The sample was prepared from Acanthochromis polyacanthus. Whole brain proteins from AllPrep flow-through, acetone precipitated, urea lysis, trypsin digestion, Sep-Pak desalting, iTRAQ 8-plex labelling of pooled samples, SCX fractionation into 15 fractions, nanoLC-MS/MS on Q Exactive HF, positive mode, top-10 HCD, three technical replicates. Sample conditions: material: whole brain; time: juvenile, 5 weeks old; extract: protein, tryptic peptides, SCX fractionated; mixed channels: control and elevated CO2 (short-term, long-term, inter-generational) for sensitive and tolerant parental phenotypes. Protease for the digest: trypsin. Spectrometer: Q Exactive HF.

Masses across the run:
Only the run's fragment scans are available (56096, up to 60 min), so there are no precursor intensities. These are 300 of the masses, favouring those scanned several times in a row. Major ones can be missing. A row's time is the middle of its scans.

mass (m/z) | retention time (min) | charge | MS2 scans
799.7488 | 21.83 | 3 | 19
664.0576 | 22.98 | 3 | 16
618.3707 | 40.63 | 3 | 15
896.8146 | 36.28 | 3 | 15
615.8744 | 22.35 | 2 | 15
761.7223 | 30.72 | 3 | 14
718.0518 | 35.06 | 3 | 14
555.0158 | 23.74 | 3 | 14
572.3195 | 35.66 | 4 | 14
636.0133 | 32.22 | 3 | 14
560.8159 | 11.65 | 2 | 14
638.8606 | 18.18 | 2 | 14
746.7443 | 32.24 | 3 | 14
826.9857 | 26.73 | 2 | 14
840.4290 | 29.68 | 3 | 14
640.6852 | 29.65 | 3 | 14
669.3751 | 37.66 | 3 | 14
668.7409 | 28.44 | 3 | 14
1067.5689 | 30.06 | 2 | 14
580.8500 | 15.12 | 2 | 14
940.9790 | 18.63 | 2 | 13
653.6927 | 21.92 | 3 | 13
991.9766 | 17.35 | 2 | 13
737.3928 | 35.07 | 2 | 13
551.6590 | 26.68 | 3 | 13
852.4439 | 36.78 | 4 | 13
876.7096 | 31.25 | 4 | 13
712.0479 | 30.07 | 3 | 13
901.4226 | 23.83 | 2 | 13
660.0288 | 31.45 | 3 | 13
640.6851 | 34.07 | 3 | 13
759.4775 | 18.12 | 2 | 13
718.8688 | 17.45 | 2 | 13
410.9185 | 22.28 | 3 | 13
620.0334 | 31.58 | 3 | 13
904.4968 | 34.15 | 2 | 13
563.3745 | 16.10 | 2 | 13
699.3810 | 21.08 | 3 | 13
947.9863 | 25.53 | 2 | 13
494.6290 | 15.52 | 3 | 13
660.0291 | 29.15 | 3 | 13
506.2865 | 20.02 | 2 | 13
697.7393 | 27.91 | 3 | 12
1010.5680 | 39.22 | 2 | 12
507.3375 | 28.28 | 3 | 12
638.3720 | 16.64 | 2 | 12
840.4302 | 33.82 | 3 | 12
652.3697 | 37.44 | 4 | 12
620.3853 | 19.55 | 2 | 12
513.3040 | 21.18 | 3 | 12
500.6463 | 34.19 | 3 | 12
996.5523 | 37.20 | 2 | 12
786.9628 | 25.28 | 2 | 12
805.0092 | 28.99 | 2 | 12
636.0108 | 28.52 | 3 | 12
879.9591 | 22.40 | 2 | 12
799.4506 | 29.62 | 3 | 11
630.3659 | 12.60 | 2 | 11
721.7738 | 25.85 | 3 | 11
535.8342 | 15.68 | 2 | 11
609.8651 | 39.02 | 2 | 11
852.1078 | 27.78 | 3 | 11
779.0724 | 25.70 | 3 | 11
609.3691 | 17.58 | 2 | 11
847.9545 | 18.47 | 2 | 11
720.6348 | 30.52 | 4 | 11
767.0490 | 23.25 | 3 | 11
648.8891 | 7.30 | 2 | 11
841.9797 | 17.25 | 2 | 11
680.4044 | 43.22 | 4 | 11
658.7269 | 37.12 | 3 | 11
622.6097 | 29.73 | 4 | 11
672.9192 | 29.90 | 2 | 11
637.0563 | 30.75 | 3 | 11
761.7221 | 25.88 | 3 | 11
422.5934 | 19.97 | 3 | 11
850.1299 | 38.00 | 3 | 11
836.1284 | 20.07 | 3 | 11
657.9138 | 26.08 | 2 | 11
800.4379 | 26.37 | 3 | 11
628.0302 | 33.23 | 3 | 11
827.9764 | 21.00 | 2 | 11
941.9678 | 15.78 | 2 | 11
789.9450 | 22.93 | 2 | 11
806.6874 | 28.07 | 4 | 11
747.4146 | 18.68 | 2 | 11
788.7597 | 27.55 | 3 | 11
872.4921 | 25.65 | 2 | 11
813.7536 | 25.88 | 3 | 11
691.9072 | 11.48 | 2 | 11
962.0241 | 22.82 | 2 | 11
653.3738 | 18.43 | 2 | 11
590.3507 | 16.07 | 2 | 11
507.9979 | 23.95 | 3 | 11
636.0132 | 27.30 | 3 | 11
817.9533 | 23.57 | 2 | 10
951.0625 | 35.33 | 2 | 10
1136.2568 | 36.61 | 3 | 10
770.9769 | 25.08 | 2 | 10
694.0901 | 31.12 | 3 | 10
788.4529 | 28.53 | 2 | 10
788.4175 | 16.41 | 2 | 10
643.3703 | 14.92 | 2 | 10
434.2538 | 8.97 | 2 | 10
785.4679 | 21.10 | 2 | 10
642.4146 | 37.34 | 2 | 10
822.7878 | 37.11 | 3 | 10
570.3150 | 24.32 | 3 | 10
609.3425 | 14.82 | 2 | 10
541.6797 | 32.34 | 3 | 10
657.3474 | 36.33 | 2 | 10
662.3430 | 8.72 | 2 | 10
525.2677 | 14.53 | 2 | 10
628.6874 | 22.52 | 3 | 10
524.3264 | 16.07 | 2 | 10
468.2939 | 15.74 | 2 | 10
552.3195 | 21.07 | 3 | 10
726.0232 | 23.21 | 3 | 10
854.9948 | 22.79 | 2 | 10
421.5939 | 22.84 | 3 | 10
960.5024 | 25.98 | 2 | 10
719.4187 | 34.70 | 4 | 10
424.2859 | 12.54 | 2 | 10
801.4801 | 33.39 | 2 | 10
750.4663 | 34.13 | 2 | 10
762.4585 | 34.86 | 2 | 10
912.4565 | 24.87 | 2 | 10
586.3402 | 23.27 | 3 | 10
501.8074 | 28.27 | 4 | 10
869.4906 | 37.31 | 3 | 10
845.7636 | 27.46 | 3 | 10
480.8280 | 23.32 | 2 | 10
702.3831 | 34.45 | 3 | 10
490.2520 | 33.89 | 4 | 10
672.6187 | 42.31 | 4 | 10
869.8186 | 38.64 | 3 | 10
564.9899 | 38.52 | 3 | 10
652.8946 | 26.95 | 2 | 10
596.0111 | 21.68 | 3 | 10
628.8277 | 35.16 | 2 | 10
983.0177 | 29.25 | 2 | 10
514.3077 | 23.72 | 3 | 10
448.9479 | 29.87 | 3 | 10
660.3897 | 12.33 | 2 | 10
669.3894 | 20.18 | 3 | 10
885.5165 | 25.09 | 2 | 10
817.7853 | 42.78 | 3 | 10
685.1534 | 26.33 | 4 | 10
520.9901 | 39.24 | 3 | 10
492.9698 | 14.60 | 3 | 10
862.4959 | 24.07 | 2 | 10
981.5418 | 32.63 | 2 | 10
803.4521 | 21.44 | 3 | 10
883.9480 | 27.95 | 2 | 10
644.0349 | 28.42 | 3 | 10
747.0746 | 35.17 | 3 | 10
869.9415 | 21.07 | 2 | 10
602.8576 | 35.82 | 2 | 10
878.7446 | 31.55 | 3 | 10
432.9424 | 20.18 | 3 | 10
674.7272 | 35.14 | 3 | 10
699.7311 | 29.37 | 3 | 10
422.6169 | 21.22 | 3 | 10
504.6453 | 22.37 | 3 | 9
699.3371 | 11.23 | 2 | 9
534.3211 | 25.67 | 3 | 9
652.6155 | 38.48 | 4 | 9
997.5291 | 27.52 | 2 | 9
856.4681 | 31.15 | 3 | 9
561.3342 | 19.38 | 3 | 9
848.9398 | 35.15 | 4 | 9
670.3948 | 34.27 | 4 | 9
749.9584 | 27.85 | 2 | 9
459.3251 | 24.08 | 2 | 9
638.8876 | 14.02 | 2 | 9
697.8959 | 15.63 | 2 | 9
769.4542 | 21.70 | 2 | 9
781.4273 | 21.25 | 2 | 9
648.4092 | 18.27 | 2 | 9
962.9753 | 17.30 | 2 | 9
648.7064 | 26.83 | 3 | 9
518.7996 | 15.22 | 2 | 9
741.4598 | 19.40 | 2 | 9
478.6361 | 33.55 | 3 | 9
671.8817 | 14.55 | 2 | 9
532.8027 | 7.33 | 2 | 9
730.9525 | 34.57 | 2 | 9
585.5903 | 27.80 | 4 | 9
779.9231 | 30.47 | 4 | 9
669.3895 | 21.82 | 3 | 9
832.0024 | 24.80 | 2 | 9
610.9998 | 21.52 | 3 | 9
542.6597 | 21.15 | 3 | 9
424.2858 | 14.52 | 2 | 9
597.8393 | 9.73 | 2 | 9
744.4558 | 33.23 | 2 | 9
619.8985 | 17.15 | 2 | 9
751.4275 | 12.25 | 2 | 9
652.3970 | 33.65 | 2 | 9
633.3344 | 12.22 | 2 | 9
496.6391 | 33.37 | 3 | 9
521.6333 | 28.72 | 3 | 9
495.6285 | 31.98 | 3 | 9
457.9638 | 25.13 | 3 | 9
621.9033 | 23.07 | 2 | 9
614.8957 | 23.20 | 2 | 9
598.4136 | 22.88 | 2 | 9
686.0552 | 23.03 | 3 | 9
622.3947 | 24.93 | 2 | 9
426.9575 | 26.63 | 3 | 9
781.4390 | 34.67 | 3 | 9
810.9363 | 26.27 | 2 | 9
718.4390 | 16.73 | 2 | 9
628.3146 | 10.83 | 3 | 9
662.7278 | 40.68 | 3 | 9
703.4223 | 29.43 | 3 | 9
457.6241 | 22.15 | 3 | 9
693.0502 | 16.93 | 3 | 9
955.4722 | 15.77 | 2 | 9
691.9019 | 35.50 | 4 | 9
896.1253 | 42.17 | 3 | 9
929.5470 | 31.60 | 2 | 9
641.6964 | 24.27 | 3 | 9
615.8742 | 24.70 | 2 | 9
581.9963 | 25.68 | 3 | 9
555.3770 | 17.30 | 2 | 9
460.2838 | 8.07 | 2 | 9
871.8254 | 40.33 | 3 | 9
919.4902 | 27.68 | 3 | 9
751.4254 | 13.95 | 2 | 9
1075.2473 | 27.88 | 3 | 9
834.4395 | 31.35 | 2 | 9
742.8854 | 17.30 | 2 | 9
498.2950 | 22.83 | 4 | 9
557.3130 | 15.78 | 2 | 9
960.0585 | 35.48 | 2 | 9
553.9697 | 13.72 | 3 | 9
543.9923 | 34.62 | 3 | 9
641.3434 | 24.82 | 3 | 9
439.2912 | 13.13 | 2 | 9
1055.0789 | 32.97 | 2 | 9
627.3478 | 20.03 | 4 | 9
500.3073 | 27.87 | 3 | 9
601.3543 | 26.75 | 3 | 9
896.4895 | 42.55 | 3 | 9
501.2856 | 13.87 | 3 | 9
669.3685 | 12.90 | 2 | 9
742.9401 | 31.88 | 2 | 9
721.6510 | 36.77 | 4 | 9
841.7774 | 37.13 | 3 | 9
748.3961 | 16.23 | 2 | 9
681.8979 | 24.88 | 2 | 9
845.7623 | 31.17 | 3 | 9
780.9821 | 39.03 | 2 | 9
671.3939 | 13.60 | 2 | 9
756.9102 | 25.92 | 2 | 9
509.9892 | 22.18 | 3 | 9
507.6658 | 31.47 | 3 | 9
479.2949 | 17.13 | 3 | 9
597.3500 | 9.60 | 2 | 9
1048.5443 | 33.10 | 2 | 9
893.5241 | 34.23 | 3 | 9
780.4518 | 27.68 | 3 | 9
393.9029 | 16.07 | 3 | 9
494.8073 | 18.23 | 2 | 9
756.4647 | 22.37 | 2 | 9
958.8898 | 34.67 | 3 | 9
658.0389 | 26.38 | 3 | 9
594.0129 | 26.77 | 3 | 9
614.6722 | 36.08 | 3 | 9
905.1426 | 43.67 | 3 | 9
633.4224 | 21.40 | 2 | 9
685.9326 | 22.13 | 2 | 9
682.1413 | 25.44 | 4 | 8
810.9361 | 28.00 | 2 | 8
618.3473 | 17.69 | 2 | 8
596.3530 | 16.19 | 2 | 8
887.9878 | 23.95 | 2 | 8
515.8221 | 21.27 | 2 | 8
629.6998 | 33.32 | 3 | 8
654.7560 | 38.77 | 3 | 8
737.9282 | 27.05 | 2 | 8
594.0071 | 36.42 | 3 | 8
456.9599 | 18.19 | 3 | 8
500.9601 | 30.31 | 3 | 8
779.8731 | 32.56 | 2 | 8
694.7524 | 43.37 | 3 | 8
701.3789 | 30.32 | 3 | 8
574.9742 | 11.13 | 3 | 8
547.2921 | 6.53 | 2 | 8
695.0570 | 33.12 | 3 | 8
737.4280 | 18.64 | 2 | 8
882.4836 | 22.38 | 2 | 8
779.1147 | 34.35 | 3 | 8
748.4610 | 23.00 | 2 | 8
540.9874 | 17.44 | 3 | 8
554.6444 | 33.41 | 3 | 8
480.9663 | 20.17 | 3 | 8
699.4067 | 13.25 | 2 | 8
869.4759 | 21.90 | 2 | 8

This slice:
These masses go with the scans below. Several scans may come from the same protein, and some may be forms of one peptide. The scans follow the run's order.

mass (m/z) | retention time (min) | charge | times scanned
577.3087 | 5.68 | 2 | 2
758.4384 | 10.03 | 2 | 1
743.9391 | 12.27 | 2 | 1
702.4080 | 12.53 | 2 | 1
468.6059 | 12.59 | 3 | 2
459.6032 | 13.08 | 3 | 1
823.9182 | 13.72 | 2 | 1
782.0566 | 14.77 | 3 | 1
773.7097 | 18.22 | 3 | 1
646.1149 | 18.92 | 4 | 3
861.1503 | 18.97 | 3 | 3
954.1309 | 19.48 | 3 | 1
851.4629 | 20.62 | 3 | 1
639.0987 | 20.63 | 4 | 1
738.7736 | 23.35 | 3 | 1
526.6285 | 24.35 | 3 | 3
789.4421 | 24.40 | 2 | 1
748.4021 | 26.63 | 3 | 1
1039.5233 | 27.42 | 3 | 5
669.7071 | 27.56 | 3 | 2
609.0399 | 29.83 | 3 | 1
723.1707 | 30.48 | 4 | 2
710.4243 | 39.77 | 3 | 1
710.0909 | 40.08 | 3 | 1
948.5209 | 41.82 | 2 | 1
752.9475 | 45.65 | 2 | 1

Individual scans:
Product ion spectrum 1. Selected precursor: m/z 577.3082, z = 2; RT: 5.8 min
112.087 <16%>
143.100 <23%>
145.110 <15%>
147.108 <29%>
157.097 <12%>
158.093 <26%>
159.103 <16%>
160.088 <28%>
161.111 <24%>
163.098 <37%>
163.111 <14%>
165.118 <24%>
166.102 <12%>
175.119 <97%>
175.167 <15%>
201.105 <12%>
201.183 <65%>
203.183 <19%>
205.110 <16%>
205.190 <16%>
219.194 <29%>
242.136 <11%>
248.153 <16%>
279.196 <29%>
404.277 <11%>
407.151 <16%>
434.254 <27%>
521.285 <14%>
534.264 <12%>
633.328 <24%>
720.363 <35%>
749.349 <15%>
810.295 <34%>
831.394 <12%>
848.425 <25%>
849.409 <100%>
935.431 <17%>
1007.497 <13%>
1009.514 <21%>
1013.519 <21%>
Explained peaks: 175.119 is y1 | 534.264 is y5 | 633.328 is y6 | 720.363 is y7 | 434.254 is b1 | 521.285 is b2 | 158.093 is y1-NH3 | 112.087 is immonium R-NH3
Top hit: [iTRAQ8plex]-ESVGNSTR
Certainty: 98%

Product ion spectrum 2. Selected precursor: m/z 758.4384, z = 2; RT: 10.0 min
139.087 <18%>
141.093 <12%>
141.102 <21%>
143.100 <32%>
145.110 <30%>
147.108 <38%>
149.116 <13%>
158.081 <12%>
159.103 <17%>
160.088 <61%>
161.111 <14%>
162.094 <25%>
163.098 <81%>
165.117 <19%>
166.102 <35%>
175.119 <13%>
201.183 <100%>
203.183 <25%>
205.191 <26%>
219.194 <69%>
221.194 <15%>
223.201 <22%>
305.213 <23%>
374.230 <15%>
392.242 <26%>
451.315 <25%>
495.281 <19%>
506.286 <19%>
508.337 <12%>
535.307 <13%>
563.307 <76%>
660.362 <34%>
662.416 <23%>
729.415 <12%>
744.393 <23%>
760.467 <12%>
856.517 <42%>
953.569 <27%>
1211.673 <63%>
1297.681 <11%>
Explained peaks: 451.315 is y1 | 508.337 is y2 | 662.416 is y4 | 856.517 is y6 | 953.569 is y7 | 392.242 is b1 | 506.286 is b3 | 563.307 is b4 | 660.362 is b5 | 305.213 is tag ion
Top hit: [iTRAQ8plex]-SGGGPPPPGGK[iTRAQ8plex]
Certainty: 99%

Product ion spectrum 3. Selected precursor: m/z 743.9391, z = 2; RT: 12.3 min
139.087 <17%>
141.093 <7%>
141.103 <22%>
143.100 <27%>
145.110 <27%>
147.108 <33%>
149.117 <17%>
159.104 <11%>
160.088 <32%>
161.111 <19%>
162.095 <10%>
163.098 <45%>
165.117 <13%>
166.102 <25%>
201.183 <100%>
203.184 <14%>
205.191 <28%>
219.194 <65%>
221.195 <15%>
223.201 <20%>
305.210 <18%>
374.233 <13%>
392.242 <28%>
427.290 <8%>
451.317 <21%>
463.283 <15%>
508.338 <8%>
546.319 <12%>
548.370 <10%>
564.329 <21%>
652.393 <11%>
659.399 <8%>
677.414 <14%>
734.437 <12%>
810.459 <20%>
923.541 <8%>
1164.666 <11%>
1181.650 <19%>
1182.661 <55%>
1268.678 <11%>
Explained peaks: 451.317 is y1 | 508.338 is y2 | 652.393 is y4 | 810.459 is y6 | 923.541 is y7 | 392.242 is b1 | 463.283 is b2 | 564.329 is b3 | 677.414 is b4 | 734.437 is b5 | 546.319 is b3-H2O | 659.399 is b4-H2O | 305.210 is tag ion
Top hit: [iTRAQ8plex]-SATLGTGSGK[iTRAQ8plex]
Certainty: 99%

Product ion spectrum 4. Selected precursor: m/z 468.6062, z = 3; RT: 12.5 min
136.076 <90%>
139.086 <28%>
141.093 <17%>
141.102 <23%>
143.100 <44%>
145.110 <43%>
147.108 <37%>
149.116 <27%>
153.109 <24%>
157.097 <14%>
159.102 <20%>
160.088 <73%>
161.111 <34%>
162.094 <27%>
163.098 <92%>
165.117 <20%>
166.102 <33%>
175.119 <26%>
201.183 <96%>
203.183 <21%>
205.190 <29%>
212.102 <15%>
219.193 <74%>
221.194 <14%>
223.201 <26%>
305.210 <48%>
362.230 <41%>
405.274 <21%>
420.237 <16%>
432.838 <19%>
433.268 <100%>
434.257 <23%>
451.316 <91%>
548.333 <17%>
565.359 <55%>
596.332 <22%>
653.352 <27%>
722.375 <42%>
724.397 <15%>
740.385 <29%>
Explained peaks: 451.316 is y1 | 565.359 is y2 | 362.230 is b1 | 433.268 is b2 | 596.332 is b3 | 653.352 is b4 | 740.385 is b5 | 548.333 is y2-NH3 | 722.375 is b5-H2O | 405.274 is a2 | 136.076 is immonium Y | 305.210 is tag ion
Top hit: [iTRAQ8plex]-GAYGSVNK[iTRAQ8plex]
Certainty: 99%

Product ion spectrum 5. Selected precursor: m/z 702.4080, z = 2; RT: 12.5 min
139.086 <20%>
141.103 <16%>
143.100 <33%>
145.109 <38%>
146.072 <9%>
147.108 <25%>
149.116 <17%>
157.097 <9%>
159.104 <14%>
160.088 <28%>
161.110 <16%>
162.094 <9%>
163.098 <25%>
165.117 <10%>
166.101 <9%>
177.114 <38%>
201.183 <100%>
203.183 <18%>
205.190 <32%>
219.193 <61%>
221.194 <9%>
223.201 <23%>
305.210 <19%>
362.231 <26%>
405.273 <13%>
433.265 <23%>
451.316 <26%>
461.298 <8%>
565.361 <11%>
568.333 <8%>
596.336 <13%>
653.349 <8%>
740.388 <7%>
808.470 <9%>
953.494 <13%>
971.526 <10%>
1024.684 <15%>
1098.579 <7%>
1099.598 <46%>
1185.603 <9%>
Same neutral mass as scan 4, at another charge and at about the same time. Recurring here: that scan's b1, b2, b3, b4, b5, y1 and y2.
Explained peaks: 451.316 is y1 | 565.361 is y2 | 808.470 is y5 | 971.526 is y6 | 362.231 is b1 | 433.265 is b2 | 596.336 is b3 | 653.349 is b4 | 740.388 is b5 | 953.494 is b7 | 405.273 is a2 | 568.333 is a3 | 305.210 is tag ion
Top hit: [iTRAQ8plex]-GAYGSVNK[iTRAQ8plex]
Certainty: 99%

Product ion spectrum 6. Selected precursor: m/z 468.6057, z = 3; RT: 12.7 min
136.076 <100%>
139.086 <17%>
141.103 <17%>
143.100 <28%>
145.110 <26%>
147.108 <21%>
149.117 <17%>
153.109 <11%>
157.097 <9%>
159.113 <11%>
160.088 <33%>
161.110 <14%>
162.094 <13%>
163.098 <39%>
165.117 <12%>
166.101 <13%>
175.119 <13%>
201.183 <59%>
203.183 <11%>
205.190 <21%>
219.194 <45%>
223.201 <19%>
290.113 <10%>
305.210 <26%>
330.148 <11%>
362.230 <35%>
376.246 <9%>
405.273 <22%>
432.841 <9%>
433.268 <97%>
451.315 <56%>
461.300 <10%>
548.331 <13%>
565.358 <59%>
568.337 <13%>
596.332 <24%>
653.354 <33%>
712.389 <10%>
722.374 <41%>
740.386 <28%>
The same precursor as scan 4 and at about the same time. The peaks in common include scan 4's b1, b2, b3, b4, b5, y1 and y2.
Explained peaks: 451.315 is y1 | 565.358 is y2 | 362.230 is b1 | 433.268 is b2 | 596.332 is b3 | 653.354 is b4 | 740.386 is b5 | 548.331 is y2-NH3 | 722.374 is b5-H2O | 405.273 is a2 | 568.337 is a3 | 712.389 is a5 | 136.076 is immonium Y | 305.210 is tag ion
Top hit: [iTRAQ8plex]-GAYGSVNK[iTRAQ8plex]
Certainty: 99%

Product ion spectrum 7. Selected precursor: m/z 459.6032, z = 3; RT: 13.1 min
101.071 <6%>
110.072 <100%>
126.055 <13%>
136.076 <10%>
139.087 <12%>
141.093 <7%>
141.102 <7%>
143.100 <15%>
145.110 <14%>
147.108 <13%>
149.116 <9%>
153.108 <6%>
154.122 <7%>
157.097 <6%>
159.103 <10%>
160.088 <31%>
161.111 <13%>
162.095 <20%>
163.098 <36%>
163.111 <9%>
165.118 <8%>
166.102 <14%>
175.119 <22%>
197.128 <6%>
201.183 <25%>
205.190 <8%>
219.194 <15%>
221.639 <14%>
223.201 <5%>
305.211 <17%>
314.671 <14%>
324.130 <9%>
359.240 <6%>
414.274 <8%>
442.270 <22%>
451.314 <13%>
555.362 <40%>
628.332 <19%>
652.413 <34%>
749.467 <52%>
Explained peaks: 175.119 is y1 | 359.240 is y3 | 555.362 is y5 | 652.413 is y6 | 749.467 is y7 | 442.270 is b1 | 221.639 is b1++ | 628.332 is b3 | 314.671 is b3++ | 414.274 is a1 | 197.128 is internal PV | 110.072 is immonium H | 305.211 is tag ion
Top hit: [iTRAQ8plex]-HADPPPVALR
Certainty: 99%

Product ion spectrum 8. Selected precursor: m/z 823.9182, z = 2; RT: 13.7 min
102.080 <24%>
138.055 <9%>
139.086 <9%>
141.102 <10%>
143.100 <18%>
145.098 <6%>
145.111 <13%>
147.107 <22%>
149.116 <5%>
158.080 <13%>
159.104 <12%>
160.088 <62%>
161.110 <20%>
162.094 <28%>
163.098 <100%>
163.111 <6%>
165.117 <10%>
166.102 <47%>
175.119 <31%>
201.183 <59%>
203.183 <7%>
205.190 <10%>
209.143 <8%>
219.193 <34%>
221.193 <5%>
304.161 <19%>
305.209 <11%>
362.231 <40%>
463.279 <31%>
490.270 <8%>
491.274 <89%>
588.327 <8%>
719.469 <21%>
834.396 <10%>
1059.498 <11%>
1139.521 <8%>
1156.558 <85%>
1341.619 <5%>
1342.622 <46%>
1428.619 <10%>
Explained peaks: 175.119 is y1 | 304.161 is y2 | 834.396 is y7 | 1059.498 is y9 | 1156.558 is y10 | 362.231 is b1 | 491.274 is b2 | 588.327 is b3 | 1139.521 is y10-NH3 | 463.279 is a2 | 305.209 is tag ion
Top hit: [iTRAQ8plex]-GEPPQLSNSEER
Certainty: 99%

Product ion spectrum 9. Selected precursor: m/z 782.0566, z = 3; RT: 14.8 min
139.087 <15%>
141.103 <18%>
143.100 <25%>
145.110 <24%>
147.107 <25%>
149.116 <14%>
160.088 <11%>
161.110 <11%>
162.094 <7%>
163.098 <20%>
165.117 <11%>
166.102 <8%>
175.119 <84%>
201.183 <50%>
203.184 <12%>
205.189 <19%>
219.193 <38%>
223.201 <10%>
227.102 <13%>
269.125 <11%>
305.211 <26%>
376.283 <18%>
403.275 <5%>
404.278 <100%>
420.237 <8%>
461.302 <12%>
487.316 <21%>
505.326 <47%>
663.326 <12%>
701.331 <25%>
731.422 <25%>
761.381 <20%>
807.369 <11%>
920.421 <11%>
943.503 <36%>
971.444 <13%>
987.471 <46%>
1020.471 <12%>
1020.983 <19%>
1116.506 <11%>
Explained peaks: 175.119 is y1 | 761.381 is y7 | 987.471 is y9 | 1116.506 is y10 | 701.331 is y12++ | 807.369 is y14++ | 920.421 is y16++ | 404.278 is b1 | 505.326 is b2 | 731.422 is b4 | 943.503 is b6 | 487.316 is b2-H2O | 376.283 is a1 | 227.102 is internal PE | 305.211 is tag ion
Top hit: [iTRAQ8plex]-VTPEPDEREPESSSPVER
Certainty: 90%

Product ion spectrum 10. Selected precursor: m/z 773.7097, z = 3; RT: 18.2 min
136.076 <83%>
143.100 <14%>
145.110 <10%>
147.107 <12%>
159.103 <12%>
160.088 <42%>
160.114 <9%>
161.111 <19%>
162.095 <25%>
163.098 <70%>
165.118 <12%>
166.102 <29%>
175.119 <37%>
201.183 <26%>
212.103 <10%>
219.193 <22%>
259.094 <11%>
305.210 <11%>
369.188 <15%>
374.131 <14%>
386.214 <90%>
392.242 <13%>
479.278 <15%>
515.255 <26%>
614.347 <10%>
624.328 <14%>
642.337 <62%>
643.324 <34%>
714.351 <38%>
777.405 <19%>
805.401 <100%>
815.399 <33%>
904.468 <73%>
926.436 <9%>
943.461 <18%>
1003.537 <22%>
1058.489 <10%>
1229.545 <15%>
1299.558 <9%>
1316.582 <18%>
Explained peaks: 175.119 is y1 | 386.214 is y3 | 515.255 is y4 | 714.351 is y6 | 815.399 is y7 | 943.461 is y8 | 1058.489 is y9 | 1229.545 is y11 | 1316.582 is y12 | 392.242 is b1 | 479.278 is b2 | 642.337 is b3 | 805.401 is b4 | 904.468 is b5 | 1003.537 is b6 | 369.188 is y3-NH3 | 926.436 is y8-NH3 | 1299.558 is y12-NH3 | 624.328 is b3-H2O | 614.347 is a3 | 777.405 is a4 | 212.103 is internal PN | 374.131 is internal SGND | 136.076 is immonium Y | 305.210 is tag ion
Top hit: [iTRAQ8plex]-SSYYVVSGNDQTAQEPNR
Certainty: 99%

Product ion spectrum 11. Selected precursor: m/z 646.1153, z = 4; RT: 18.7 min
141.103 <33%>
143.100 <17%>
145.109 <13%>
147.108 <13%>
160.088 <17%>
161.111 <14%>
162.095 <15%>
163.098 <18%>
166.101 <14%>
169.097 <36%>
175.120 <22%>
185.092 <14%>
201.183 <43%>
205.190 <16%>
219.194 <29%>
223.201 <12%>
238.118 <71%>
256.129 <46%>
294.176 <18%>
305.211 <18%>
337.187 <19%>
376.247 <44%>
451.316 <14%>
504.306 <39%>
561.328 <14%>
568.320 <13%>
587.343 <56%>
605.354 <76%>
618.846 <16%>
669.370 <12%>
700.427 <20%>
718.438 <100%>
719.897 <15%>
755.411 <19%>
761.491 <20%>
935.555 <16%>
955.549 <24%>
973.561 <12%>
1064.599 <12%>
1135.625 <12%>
Explained peaks: 175.120 is y1 | 761.491 is y4 | 935.555 is y6 | 1064.599 is y7 | 1135.625 is y8 | 568.320 is y8++ | 618.846 is y9++ | 669.370 is y10++ | 719.897 is y11++ | 755.411 is y12++ | 376.247 is b1 | 504.306 is b2 | 605.354 is b3 | 718.438 is b4 | 973.561 is b7 | 587.343 is b3-H2O | 700.427 is b4-H2O | 955.549 is b7-H2O | 141.103 is internal PA-CO | 169.097 is internal PA | 185.092 is internal SP | 238.118 is internal PAS-H2O | 256.129 is internal PAS | 305.211 is tag ion
Top hit: [iTRAQ8plex]-AQTLPASVATTTAESSPGK[iTRAQ8plex]R
Certainty: 99%

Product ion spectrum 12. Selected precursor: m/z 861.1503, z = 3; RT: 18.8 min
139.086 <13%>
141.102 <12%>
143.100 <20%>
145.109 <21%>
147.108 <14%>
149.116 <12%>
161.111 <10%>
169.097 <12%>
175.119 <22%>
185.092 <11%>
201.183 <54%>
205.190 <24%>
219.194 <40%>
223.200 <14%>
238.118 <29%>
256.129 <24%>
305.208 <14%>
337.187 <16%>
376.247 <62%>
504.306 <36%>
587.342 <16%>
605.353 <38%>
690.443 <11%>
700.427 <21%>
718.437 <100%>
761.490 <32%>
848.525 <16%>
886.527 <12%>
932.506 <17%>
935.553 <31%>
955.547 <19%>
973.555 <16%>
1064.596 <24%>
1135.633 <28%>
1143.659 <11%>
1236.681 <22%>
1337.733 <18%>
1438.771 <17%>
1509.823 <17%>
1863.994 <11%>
Same neutral mass as scan 11, in a different charge state and at about the same time. The peaks in common include that scan's b3, b4, b7, y1, y4, y6, y7 and y8.
Explained peaks: 175.119 is y1 | 761.490 is y4 | 848.525 is y5 | 935.553 is y6 | 1064.596 is y7 | 1135.633 is y8 | 1236.681 is y9 | 1337.733 is y10 | 1438.771 is y11 | 1509.823 is y12 | 1863.994 is y16 | 932.506 is y16++ | 376.247 is b1 | 504.306 is b2 | 605.353 is b3 | 718.437 is b4 | 886.527 is b6 | 973.555 is b7 | 1143.659 is b9 | 587.342 is b3-H2O | 700.427 is b4-H2O | 955.547 is b7-H2O | 690.443 is a4 | 141.102 is internal PA-CO | 169.097 is internal PA | 185.092 is internal SP | 238.118 is internal PAS-H2O | 256.129 is internal PAS
Top hit: [iTRAQ8plex]-AQTLPASVATTTAESSPGK[iTRAQ8plex]R
Certainty: 99%

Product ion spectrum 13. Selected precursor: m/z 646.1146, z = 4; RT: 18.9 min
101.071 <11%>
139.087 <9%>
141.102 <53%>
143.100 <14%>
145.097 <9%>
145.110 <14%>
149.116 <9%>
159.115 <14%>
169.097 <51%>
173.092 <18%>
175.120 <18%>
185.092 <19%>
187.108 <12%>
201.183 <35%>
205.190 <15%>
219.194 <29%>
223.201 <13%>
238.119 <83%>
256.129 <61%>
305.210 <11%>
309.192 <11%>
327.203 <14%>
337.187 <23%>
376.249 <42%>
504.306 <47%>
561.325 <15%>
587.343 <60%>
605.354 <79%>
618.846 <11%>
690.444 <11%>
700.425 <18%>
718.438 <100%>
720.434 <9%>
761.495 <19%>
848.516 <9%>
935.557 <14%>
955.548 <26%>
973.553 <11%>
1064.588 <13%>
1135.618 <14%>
Same neutral mass as scan 12, in a different charge state and at about the same time. Recurring here: scan 12's b4, b7, y1, y4, y5, y6, y7 and y8.
Explained peaks: 175.120 is y1 | 761.495 is y4 | 848.516 is y5 | 935.557 is y6 | 1064.588 is y7 | 1135.618 is y8 | 618.846 is y9++ | 376.249 is b1 | 504.306 is b2 | 605.354 is b3 | 718.438 is b4 | 973.553 is b7 | 587.343 is b3-H2O | 700.425 is b4-H2O | 955.548 is b7-H2O | 690.444 is a4 | 141.102 is internal PA-CO | 145.097 is internal AT-CO | 169.097 is internal PA | 173.092 is internal AT | 185.092 is internal SP | 187.108 is internal SV | 238.119 is internal PAS-H2O | 256.129 is internal PAS | 101.071 is immonium Q | 305.210 is tag ion
Top hit: [iTRAQ8plex]-AQTLPASVATTTAESSPGK[iTRAQ8plex]R
Certainty: 99%

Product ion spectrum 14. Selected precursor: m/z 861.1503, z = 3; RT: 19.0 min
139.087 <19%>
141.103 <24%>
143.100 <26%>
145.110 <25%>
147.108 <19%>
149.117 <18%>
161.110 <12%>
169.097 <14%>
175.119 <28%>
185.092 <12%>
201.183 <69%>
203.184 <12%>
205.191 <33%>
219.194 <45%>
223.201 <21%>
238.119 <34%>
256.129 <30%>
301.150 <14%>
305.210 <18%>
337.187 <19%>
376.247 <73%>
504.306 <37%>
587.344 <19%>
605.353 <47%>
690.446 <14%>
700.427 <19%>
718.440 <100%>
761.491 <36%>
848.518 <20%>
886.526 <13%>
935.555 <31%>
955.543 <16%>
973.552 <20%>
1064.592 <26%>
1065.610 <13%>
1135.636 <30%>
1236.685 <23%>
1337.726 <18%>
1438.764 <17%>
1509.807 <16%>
Same precursor as scan 12 and at about the same time. Recurring here: scan 12's y5, y6, y7, y8, y9, y10, y11 and y12.
Explained peaks: 175.119 is y1 | 761.491 is y4 | 848.518 is y5 | 935.555 is y6 | 1064.592 is y7 | 1135.636 is y8 | 1236.685 is y9 | 1337.726 is y10 | 1438.764 is y11 | 1509.807 is y12 | 376.247 is b1 | 504.306 is b2 | 605.353 is b3 | 718.440 is b4 | 886.526 is b6 | 973.552 is b7 | 587.344 is b3-H2O | 700.427 is b4-H2O | 955.543 is b7-H2O | 690.446 is a4 | 141.103 is internal PA-CO | 169.097 is internal PA | 185.092 is internal SP | 238.119 is internal PAS-H2O | 256.129 is internal PAS | 305.210 is tag ion
Top hit: [iTRAQ8plex]-AQTLPASVATTTAESSPGK[iTRAQ8plex]R
Certainty: 99%

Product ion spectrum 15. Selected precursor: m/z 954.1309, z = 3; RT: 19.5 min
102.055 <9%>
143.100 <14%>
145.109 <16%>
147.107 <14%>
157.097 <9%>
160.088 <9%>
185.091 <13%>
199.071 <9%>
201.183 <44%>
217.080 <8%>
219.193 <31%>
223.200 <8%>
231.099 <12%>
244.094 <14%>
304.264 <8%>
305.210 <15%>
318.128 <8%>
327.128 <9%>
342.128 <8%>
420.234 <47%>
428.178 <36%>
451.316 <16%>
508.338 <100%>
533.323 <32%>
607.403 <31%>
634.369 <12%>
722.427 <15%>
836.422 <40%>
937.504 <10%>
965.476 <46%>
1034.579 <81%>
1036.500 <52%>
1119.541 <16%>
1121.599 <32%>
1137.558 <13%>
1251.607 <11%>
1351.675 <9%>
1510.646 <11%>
Explained peaks: 451.316 is y1 | 508.338 is y2 | 607.403 is y3 | 722.427 is y4 | 1034.579 is y7 | 1121.599 is y8 | 1351.675 is y10 | 420.234 is b1 | 533.323 is b2 | 634.369 is b3 | 836.422 is b5 | 965.476 is b6 | 1036.500 is b7 | 1137.558 is b8 | 1251.607 is b9 | 1119.541 is b8-H2O | 157.097 is internal VG | 185.091 is internal SP | 199.071 is internal ES-H2O | 217.080 is internal ES | 231.099 is internal ET | 244.094 is internal NE | 318.128 is internal TES | 428.178 is internal PSQD | 102.055 is immonium E | 305.210 is tag ion
Top hit: [iTRAQ8plex]-DITSDEATNEETESPSQDVGK[iTRAQ8plex]
Certainty: 99%

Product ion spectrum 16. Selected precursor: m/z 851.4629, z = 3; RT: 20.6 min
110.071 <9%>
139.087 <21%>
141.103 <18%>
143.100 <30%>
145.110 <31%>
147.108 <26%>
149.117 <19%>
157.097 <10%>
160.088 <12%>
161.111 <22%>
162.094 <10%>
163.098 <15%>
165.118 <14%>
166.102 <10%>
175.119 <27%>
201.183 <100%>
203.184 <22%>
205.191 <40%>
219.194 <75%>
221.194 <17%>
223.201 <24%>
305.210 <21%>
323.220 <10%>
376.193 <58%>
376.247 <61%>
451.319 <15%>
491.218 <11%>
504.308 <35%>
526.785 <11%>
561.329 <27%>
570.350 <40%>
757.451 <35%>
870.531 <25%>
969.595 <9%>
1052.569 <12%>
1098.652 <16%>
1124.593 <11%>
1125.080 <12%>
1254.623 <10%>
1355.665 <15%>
Explained peaks: 175.119 is y1 | 376.193 is y3 | 491.218 is y4 | 1052.569 is y6 | 526.785 is y6++ | 1254.623 is y8 | 1355.665 is y9 | 376.247 is b1 | 504.308 is b2 | 561.329 is b3 | 757.451 is b5 | 870.531 is b6 | 969.595 is b7 | 1098.652 is b8 | 305.210 is tag ion
Top hit: [iTRAQ8plex]-AQGPVIVEVTSDK[iTRAQ8plex]EDSNR
Certainty: 99%

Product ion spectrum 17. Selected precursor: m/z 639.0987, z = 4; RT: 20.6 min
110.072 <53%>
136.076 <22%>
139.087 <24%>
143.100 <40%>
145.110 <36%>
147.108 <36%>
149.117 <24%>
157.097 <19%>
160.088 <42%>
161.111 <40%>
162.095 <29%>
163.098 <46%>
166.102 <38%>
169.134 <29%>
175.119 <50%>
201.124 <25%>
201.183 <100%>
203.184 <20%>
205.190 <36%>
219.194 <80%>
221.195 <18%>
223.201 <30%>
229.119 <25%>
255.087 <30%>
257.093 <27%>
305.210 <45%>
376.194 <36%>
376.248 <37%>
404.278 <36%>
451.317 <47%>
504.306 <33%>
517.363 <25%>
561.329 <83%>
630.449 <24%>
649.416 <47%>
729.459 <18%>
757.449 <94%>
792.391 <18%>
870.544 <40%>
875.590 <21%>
Explained peaks: 175.119 is y1 | 376.194 is y3 | 792.391 is y11++ | 376.248 is b1 | 504.306 is b2 | 561.329 is b3 | 757.449 is b5 | 870.544 is b6 | 729.459 is a5 | 305.210 is tag ion
Top hit: [iTRAQ8plex]-AQGPVIVEVTSDK[iTRAQ8plex]EDSNR as its M+1 isotope
Certainty: 90%

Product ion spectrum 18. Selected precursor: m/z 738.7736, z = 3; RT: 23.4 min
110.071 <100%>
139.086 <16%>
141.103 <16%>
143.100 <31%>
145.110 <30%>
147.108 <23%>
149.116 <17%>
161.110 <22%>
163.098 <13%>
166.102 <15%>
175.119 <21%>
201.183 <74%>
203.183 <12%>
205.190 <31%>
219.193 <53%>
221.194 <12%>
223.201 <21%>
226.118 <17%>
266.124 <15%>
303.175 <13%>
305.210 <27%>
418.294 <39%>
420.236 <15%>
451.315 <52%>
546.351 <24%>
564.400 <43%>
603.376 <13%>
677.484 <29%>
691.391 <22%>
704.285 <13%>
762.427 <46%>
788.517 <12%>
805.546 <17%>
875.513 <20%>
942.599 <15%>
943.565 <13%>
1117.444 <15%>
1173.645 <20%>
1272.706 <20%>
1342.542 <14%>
Explained peaks: 451.315 is y1 | 564.400 is y2 | 677.484 is y3 | 805.546 is y4 | 942.599 is y5 | 418.294 is b1 | 546.351 is b2 | 603.376 is b3 | 1173.645 is b9 | 1272.706 is b10 | 788.517 is y4-NH3 | 226.118 is internal GPA | 110.071 is immonium H | 305.210 is tag ion
Top hit: [iTRAQ8plex]-LQGPATATEVHQILK[iTRAQ8plex]
Certainty: 99%

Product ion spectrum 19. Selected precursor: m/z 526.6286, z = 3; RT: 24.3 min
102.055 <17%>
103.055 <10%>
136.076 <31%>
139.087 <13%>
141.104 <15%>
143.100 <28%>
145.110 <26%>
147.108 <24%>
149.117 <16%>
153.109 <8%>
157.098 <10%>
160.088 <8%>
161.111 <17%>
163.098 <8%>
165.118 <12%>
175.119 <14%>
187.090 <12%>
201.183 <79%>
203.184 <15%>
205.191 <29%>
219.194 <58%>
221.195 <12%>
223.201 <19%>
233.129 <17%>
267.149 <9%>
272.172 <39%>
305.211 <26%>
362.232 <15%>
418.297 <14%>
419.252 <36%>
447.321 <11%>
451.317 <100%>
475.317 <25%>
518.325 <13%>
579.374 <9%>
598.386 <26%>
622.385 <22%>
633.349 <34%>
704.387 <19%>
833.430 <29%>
Explained peaks: 451.317 is y1 | 598.386 is y2 | 419.252 is b1 | 518.325 is b2 | 633.349 is b3 | 704.387 is b4 | 833.430 is b5 | 102.055 is immonium E | 305.211 is tag ion
Top hit: [iTRAQ8plex]-NVDAEFFK[iTRAQ8plex]
Certainty: 99%

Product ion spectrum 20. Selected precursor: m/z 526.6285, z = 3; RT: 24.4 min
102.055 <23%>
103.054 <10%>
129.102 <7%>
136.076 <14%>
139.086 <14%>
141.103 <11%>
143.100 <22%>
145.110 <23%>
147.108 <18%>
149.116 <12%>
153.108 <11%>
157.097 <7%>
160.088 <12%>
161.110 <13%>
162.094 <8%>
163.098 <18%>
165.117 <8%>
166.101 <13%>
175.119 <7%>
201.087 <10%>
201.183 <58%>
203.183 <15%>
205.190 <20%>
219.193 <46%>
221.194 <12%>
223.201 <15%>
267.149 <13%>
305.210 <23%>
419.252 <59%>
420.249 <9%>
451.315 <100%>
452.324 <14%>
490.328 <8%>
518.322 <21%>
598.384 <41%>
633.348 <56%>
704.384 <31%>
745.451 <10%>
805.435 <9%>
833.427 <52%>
The same precursor as scan 19 and at about the same time. Shared peaks include scan 19's b1, b2, b3, b4, b5, y1 and y2.
Explained peaks: 451.315 is y1 | 598.384 is y2 | 745.451 is y3 | 419.252 is b1 | 518.322 is b2 | 633.348 is b3 | 704.384 is b4 | 833.427 is b5 | 490.328 is a2 | 805.435 is a5 | 201.087 is internal AE | 102.055 is immonium E | 305.210 is tag ion
Top hit: [iTRAQ8plex]-NVDAEFFK[iTRAQ8plex]
Certainty: 99%

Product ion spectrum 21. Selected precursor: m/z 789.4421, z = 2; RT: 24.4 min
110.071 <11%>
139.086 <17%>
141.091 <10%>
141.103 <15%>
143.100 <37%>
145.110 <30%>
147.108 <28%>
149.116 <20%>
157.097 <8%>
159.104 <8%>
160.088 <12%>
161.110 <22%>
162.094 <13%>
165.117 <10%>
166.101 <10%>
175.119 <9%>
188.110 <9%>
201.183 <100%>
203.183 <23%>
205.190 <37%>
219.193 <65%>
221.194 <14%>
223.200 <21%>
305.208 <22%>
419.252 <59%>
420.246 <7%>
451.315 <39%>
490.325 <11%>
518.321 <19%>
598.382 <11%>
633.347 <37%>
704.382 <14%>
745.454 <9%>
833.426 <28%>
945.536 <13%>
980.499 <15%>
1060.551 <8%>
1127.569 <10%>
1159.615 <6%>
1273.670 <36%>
The same neutral mass as scan 19, at another charge and at about the same time. Shared peaks include that scan's b1, b2, b3, b4, b5, y1 and y2.
Explained peaks: 451.315 is y1 | 598.382 is y2 | 745.454 is y3 | 945.536 is y5 | 1060.551 is y6 | 1159.615 is y7 | 419.252 is b1 | 518.321 is b2 | 633.347 is b3 | 704.382 is b4 | 833.426 is b5 | 980.499 is b6 | 1127.569 is b7 | 490.325 is a2 | 305.208 is tag ion
Top hit: [iTRAQ8plex]-NVDAEFFK[iTRAQ8plex]
Certainty: 99%

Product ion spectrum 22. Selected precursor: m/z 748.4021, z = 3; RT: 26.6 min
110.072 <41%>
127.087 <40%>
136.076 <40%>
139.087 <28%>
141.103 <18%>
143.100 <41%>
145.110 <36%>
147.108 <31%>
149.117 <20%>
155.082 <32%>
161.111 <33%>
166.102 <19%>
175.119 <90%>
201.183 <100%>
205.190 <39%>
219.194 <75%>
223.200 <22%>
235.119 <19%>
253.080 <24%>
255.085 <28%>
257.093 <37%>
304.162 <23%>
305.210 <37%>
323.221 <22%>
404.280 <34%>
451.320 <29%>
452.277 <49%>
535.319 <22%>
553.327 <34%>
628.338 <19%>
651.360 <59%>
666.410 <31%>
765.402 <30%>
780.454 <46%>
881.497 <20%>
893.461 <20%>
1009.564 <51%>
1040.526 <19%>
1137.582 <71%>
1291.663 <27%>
Explained peaks: 175.119 is y1 | 304.162 is y2 | 651.360 is y5 | 765.402 is y6 | 893.461 is y7 | 1040.526 is y8 | 1137.582 is y9 | 1291.663 is y11 | 452.277 is b1 | 553.327 is b2 | 666.410 is b3 | 780.454 is b4 | 881.497 is b5 | 1009.564 is b7 | 535.319 is b2-H2O | 127.087 is internal GP-CO | 155.082 is internal GP | 235.119 is internal PH | 110.072 is immonium H | 305.210 is tag ion
Top hit: [iTRAQ8plex]-FTLNTAGPPFQNPHIER
Certainty: 99%

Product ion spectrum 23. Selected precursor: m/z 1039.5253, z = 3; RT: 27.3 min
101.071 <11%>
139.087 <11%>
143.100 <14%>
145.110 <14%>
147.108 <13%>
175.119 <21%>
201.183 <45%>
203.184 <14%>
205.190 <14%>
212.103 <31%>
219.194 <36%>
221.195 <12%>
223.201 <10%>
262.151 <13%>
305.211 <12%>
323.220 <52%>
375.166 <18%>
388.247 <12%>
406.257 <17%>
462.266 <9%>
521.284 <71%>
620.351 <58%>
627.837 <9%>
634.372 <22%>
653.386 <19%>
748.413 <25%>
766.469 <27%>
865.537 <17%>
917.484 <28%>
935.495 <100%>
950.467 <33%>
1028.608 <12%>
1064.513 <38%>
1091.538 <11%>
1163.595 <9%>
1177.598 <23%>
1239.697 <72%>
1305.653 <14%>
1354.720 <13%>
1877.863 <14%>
Explained peaks: none
Top hit: unknown

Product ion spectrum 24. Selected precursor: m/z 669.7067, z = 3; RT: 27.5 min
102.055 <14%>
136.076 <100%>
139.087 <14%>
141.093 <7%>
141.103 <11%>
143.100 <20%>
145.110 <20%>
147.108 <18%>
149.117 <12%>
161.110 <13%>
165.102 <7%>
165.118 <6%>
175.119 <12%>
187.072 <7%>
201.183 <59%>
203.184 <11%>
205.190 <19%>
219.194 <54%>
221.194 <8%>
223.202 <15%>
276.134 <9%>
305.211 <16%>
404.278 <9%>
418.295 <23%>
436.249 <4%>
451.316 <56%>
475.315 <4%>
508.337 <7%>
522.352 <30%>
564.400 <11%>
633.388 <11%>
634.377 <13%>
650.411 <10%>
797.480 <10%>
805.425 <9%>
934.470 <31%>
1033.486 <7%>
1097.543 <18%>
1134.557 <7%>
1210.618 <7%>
Explained peaks: 451.316 is y1 | 522.352 is y2 | 650.411 is y3 | 797.480 is y4 | 418.295 is b1 | 805.425 is b5 | 934.470 is b6 | 1097.543 is b7 | 1210.618 is b8 | 633.388 is y3-NH3 | 276.134 is internal FQ | 102.055 is immonium E | 136.076 is immonium Y | 305.211 is tag ion
Top hit: [iTRAQ8plex]-ITDGNEYLFQAK[iTRAQ8plex]
Certainty: 99%

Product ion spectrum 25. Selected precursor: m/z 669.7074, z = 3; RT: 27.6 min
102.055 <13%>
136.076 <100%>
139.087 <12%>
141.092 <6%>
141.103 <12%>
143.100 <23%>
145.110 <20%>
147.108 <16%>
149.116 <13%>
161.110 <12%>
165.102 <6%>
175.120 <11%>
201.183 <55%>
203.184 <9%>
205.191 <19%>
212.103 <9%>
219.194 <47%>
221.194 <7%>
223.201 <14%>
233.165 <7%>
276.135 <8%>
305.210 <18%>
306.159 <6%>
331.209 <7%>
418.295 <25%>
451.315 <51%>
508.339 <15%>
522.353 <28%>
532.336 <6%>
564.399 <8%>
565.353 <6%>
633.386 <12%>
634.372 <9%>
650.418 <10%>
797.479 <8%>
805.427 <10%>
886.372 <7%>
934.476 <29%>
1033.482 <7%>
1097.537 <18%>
The same precursor as scan 24 and at about the same time. The peaks in common include that scan's b1, b5, b6, b7, y1, y2 and y4.
Explained peaks: 451.315 is y1 | 522.353 is y2 | 797.479 is y4 | 418.295 is b1 | 634.372 is b3 | 805.427 is b5 | 934.476 is b6 | 1097.537 is b7 | 633.386 is y3-NH3 | 276.135 is internal FQ | 102.055 is immonium E | 136.076 is immonium Y | 305.210 is tag ion
Top hit: [iTRAQ8plex]-ITDGNEYLFQAK[iTRAQ8plex]
Certainty: 99%

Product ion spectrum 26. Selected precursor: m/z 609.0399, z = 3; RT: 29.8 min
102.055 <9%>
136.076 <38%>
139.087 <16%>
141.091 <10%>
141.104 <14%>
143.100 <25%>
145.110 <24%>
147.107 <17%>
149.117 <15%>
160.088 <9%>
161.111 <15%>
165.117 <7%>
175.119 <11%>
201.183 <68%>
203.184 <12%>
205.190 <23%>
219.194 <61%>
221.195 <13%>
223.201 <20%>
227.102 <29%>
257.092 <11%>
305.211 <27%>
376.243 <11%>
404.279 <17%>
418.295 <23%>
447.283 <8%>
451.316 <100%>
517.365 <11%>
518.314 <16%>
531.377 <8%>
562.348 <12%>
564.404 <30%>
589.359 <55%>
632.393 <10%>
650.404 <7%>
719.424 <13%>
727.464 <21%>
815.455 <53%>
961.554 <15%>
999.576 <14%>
Explained peaks: 451.316 is y1 | 564.404 is y2 | 727.464 is y3 | 376.243 is b1 | 447.283 is b2 | 518.314 is b3 | 589.359 is b4 | 815.455 is b6 | 999.576 is b8 | 102.055 is immonium E | 136.076 is immonium Y | 305.211 is tag ion
Top hit: [iTRAQ8plex]-AAAAPEIAVYLK[iTRAQ8plex]
Certainty: 99%

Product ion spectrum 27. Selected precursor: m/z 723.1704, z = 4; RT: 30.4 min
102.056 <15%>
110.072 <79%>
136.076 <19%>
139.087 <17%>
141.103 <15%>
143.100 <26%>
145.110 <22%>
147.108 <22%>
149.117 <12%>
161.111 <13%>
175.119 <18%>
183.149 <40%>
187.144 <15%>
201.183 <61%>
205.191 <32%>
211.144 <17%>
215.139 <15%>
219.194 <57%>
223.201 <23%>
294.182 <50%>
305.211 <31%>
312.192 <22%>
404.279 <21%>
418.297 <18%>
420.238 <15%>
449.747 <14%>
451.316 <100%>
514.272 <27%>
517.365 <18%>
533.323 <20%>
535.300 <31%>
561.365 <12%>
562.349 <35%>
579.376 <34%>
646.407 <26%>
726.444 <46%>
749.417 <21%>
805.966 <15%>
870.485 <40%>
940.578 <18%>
Explained peaks: 451.316 is y1 | 579.376 is y2 | 726.444 is y3 | 940.578 is y5 | 535.300 is b2 | 749.417 is b11++ | 805.966 is b12++ | 870.485 is b13++ | 561.365 is y2-H2O | 562.349 is y2-NH3 | 294.182 is internal PIT-H2O | 312.192 is internal PIT | 102.056 is immonium E | 305.211 is tag ion
Top hit: [iTRAQ8plex]-TEPLQRPVGNTIEPITLFQK[iTRAQ8plex]
Certainty: 90%

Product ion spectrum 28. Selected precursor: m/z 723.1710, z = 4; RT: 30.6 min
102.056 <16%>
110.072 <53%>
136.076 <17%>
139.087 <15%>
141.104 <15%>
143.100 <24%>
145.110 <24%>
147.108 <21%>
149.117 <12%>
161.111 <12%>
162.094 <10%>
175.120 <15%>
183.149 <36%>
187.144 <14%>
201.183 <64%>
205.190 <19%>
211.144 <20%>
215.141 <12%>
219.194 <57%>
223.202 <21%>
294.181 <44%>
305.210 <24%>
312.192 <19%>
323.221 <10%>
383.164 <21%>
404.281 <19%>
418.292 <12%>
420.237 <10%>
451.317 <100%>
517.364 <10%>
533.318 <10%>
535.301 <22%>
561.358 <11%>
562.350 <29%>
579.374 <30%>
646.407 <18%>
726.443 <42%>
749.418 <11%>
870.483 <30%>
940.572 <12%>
Same precursor as scan 27 and at about the same time. The peaks in common include that scan's b2, b11++, b13++, y1, y2, y3 and y5.
Explained peaks: 451.317 is y1 | 579.374 is y2 | 726.443 is y3 | 940.572 is y5 | 535.301 is b2 | 749.418 is b11++ | 870.483 is b13++ | 562.350 is y2-NH3 | 294.181 is internal PIT-H2O | 312.192 is internal PIT | 102.056 is immonium E | 305.210 is tag ion
Top hit: [iTRAQ8plex]-TEPLQRPVGNTIEPITLFQK[iTRAQ8plex]
Certainty: 90%

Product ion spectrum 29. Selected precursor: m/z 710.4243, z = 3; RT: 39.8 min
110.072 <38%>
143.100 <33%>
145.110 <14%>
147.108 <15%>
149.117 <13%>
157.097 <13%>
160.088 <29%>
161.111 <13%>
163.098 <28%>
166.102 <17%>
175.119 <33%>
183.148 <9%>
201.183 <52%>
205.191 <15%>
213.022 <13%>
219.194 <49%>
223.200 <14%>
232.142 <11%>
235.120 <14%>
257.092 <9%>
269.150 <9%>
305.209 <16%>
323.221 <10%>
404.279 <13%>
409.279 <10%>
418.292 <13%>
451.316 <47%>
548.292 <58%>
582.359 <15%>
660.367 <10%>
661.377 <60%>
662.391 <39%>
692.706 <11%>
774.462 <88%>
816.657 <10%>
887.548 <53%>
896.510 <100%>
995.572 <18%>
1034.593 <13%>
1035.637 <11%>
Explained peaks: 175.119 is y1 | 662.391 is y5 | 896.510 is y7 | 995.572 is y8 | 548.292 is b3 | 661.377 is b4 | 774.462 is b5 | 887.548 is b6 | 1034.593 is b7 | 235.120 is internal PH | 110.072 is immonium H | 305.209 is tag ion
Top hit: [iTRAQ8plex]-GADILIFVVPHQFIVR as its M+1 isotope
Certainty: 99%

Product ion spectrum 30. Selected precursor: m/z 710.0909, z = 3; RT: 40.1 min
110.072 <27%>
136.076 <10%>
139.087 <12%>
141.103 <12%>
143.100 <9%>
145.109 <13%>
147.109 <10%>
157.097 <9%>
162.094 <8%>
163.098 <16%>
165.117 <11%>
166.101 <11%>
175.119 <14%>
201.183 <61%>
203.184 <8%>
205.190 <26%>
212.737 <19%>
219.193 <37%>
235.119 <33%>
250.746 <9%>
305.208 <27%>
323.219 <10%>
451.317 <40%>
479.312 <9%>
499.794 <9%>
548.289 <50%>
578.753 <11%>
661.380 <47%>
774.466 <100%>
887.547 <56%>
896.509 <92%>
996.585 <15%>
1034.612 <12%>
Explained peaks: 175.119 is y1 | 896.509 is y7 | 548.289 is b3 | 661.380 is b4 | 774.466 is b5 | 887.547 is b6 | 1034.612 is b7 | 235.119 is internal PH | 110.072 is immonium H
Top hit: [iTRAQ8plex]-GADILIFVVPHQFIVR
Certainty: 90%

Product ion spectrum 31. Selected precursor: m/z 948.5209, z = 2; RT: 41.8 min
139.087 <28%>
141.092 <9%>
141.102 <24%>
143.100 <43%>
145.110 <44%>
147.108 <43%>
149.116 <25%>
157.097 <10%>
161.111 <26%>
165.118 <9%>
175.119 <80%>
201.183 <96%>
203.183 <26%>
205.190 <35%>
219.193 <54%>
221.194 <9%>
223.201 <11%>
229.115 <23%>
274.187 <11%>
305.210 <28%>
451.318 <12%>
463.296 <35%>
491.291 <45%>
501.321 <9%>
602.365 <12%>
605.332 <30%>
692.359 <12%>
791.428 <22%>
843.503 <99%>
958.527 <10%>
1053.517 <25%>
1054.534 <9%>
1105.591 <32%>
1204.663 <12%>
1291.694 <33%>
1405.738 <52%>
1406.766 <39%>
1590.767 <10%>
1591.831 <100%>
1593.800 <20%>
Explained peaks: 175.119 is y1 | 274.187 is y2 | 501.321 is y4 | 602.365 is y5 | 843.503 is y7 | 958.527 is y8 | 1105.591 is y9 | 1204.663 is y10 | 1291.694 is y11 | 1405.738 is y12 | 491.291 is b1 | 605.332 is b2 | 692.359 is b3 | 791.428 is b4 | 1053.517 is b6 | 463.296 is a1 | 305.210 is tag ion
Top hit: [iTRAQ8plex]-WNSVFDQLTQVVR
Certainty: 99%

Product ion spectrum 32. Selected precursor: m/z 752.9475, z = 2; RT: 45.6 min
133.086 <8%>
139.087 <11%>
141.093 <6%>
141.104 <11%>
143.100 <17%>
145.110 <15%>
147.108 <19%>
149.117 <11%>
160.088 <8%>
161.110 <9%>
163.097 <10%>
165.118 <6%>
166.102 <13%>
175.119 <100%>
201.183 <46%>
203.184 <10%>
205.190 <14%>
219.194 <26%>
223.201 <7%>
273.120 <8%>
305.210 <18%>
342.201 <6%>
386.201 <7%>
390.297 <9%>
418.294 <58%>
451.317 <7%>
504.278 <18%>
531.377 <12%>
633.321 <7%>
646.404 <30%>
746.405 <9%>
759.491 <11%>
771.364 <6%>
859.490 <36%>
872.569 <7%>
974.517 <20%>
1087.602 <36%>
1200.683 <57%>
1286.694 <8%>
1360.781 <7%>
Explained peaks: 175.119 is y1 | 504.278 is y4 | 633.321 is y5 | 746.405 is y6 | 859.490 is y7 | 974.517 is y8 | 1087.602 is y9 | 418.294 is b1 | 531.377 is b2 | 646.404 is b3 | 759.491 is b4 | 872.569 is b5 | 273.120 is y2-NH3 | 386.201 is y3-NH3 | 390.297 is a1 | 342.201 is internal LDL
Top hit: [iTRAQ8plex]-LLDLLETLDR
Certainty: 99%

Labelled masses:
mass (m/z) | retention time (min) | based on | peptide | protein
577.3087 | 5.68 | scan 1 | [iTRAQ8plex]-ESVGNSTR | Serine/threonine-protein phosphatase 2A activator (A0A3Q1ETY7)
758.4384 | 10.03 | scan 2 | [iTRAQ8plex]-SGGGPPPPGGK[iTRAQ8plex] | Microtubule-associated protein 1B (A0A3Q1GYT1)
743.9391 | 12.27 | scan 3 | [iTRAQ8plex]-SATLGTGSGK[iTRAQ8plex] | Microtubule-associated protein 1B (A0A3Q1GYT1)
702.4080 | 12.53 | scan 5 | [iTRAQ8plex]-GAYGSVNK[iTRAQ8plex] | MAP2K4
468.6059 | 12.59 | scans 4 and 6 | [iTRAQ8plex]-GAYGSVNK[iTRAQ8plex] | MAP2K4
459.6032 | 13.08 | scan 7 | [iTRAQ8plex]-HADPPPVALR | Microtubule-associated protein 1B (A0A3Q1GYT1)
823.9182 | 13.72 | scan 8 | [iTRAQ8plex]-GEPPQLSNSEER | a variant or close relative of MAP2K4
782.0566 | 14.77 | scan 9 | [iTRAQ8plex]-VTPEPDEREPESSSPVER | Microtubule-associated protein 1B (A0A3Q1GYT1)
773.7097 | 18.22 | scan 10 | [iTRAQ8plex]-SSYYVVSGNDQTAQEPNR | Microtubule-associated protein 1B (A0A3Q1GYT1)
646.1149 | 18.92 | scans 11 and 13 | [iTRAQ8plex]-AQTLPASVATTTAESSPGK[iTRAQ8plex]R | PH domain-containing protein (A0A3Q1EDY7)
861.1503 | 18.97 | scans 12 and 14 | [iTRAQ8plex]-AQTLPASVATTTAESSPGK[iTRAQ8plex]R | PH domain-containing protein (A0A3Q1EDY7)
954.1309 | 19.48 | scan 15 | [iTRAQ8plex]-DITSDEATNEETESPSQDVGK[iTRAQ8plex] | Microtubule-associated protein 1B (A0A3Q1GYT1)
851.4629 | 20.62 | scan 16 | [iTRAQ8plex]-AQGPVIVEVTSDK[iTRAQ8plex]EDSNR | Microtubule-associated protein 1B (A0A3Q1GYT1)
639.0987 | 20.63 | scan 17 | [iTRAQ8plex]-AQGPVIVEVTSDK[iTRAQ8plex]EDSNR as its M+1 isotope | Microtubule-associated protein 1B (A0A3Q1GYT1)
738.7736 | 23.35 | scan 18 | [iTRAQ8plex]-LQGPATATEVHQILK[iTRAQ8plex] | Glycerol-3-phosphate dehydrogenase [NAD(+)] (A0A3Q1FTR8)
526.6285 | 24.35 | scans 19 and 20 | [iTRAQ8plex]-NVDAEFFK[iTRAQ8plex] | Microtubule-associated protein 1B (A0A3Q1GYT1)
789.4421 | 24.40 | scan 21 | [iTRAQ8plex]-NVDAEFFK[iTRAQ8plex] | Microtubule-associated protein 1B (A0A3Q1GYT1)
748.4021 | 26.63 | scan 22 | [iTRAQ8plex]-FTLNTAGPPFQNPHIER | MAP2K4
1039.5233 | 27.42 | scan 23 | unknown | -
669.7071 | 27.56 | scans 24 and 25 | [iTRAQ8plex]-ITDGNEYLFQAK[iTRAQ8plex] | PH domain-containing protein (A0A3Q1EDY7)
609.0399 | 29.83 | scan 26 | [iTRAQ8plex]-AAAAPEIAVYLK[iTRAQ8plex] | Serine/threonine-protein phosphatase 2A activator (A0A3Q1ETY7)
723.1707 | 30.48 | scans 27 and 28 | [iTRAQ8plex]-TEPLQRPVGNTIEPITLFQK[iTRAQ8plex] | Microtubule-associated protein 1B (A0A3Q1GYT1)
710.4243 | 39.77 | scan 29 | [iTRAQ8plex]-GADILIFVVPHQFIVR as its M+1 isotope | Glycerol-3-phosphate dehydrogenase [NAD(+)] (A0A3Q1FTR8)
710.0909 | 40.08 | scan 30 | [iTRAQ8plex]-GADILIFVVPHQFIVR | Glycerol-3-phosphate dehydrogenase [NAD(+)] (A0A3Q1FTR8)
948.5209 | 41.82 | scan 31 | [iTRAQ8plex]-WNSVFDQLTQVVR | MAP2K4
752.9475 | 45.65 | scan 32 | [iTRAQ8plex]-LLDLLETLDR | Serine/threonine-protein phosphatase 2A activator (A0A3Q1ETY7)

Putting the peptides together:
- Scans 1, 26 and 32: 3 peptides of Serine/threonine-protein phosphatase 2A activator (A0A3Q1ETY7). These scans cover residues 75-84 and 127-146 of its 320 residues.
- Scans 2, 3, 7, 9, 10, 15, 16, 17, 19, 20, 21, 27 and 28: 9 peptides of Microtubule-associated protein 1B (A0A3Q1GYT1). These scans cover residues 392-411, 1021-1041, 1208-1243, 1722-1732, 1793-1802, 1891-1900, 1928-1935 and 1939-1956 of its 2025 residues.
- Scans 4, 5, 6, 8, 22 and 31: 4 peptides of mitogen-activated protein kinase kinase (MAP2K4, A0A3Q1EEF9) or of its close relatives.
- Scans 11, 12, 13, 14, 24 and 25: 2 peptides of PH domain-containing protein (A0A3Q1EDY7). These scans cover residues 46-57 and 94-113 of its 128 residues.
- Scans 18, 29 and 30: 2 peptides of Glycerol-3-phosphate dehydrogenase [NAD(+)] (A0A3Q1FTR8). These scans cover residues 86-101 and 299-313 of its 351 residues.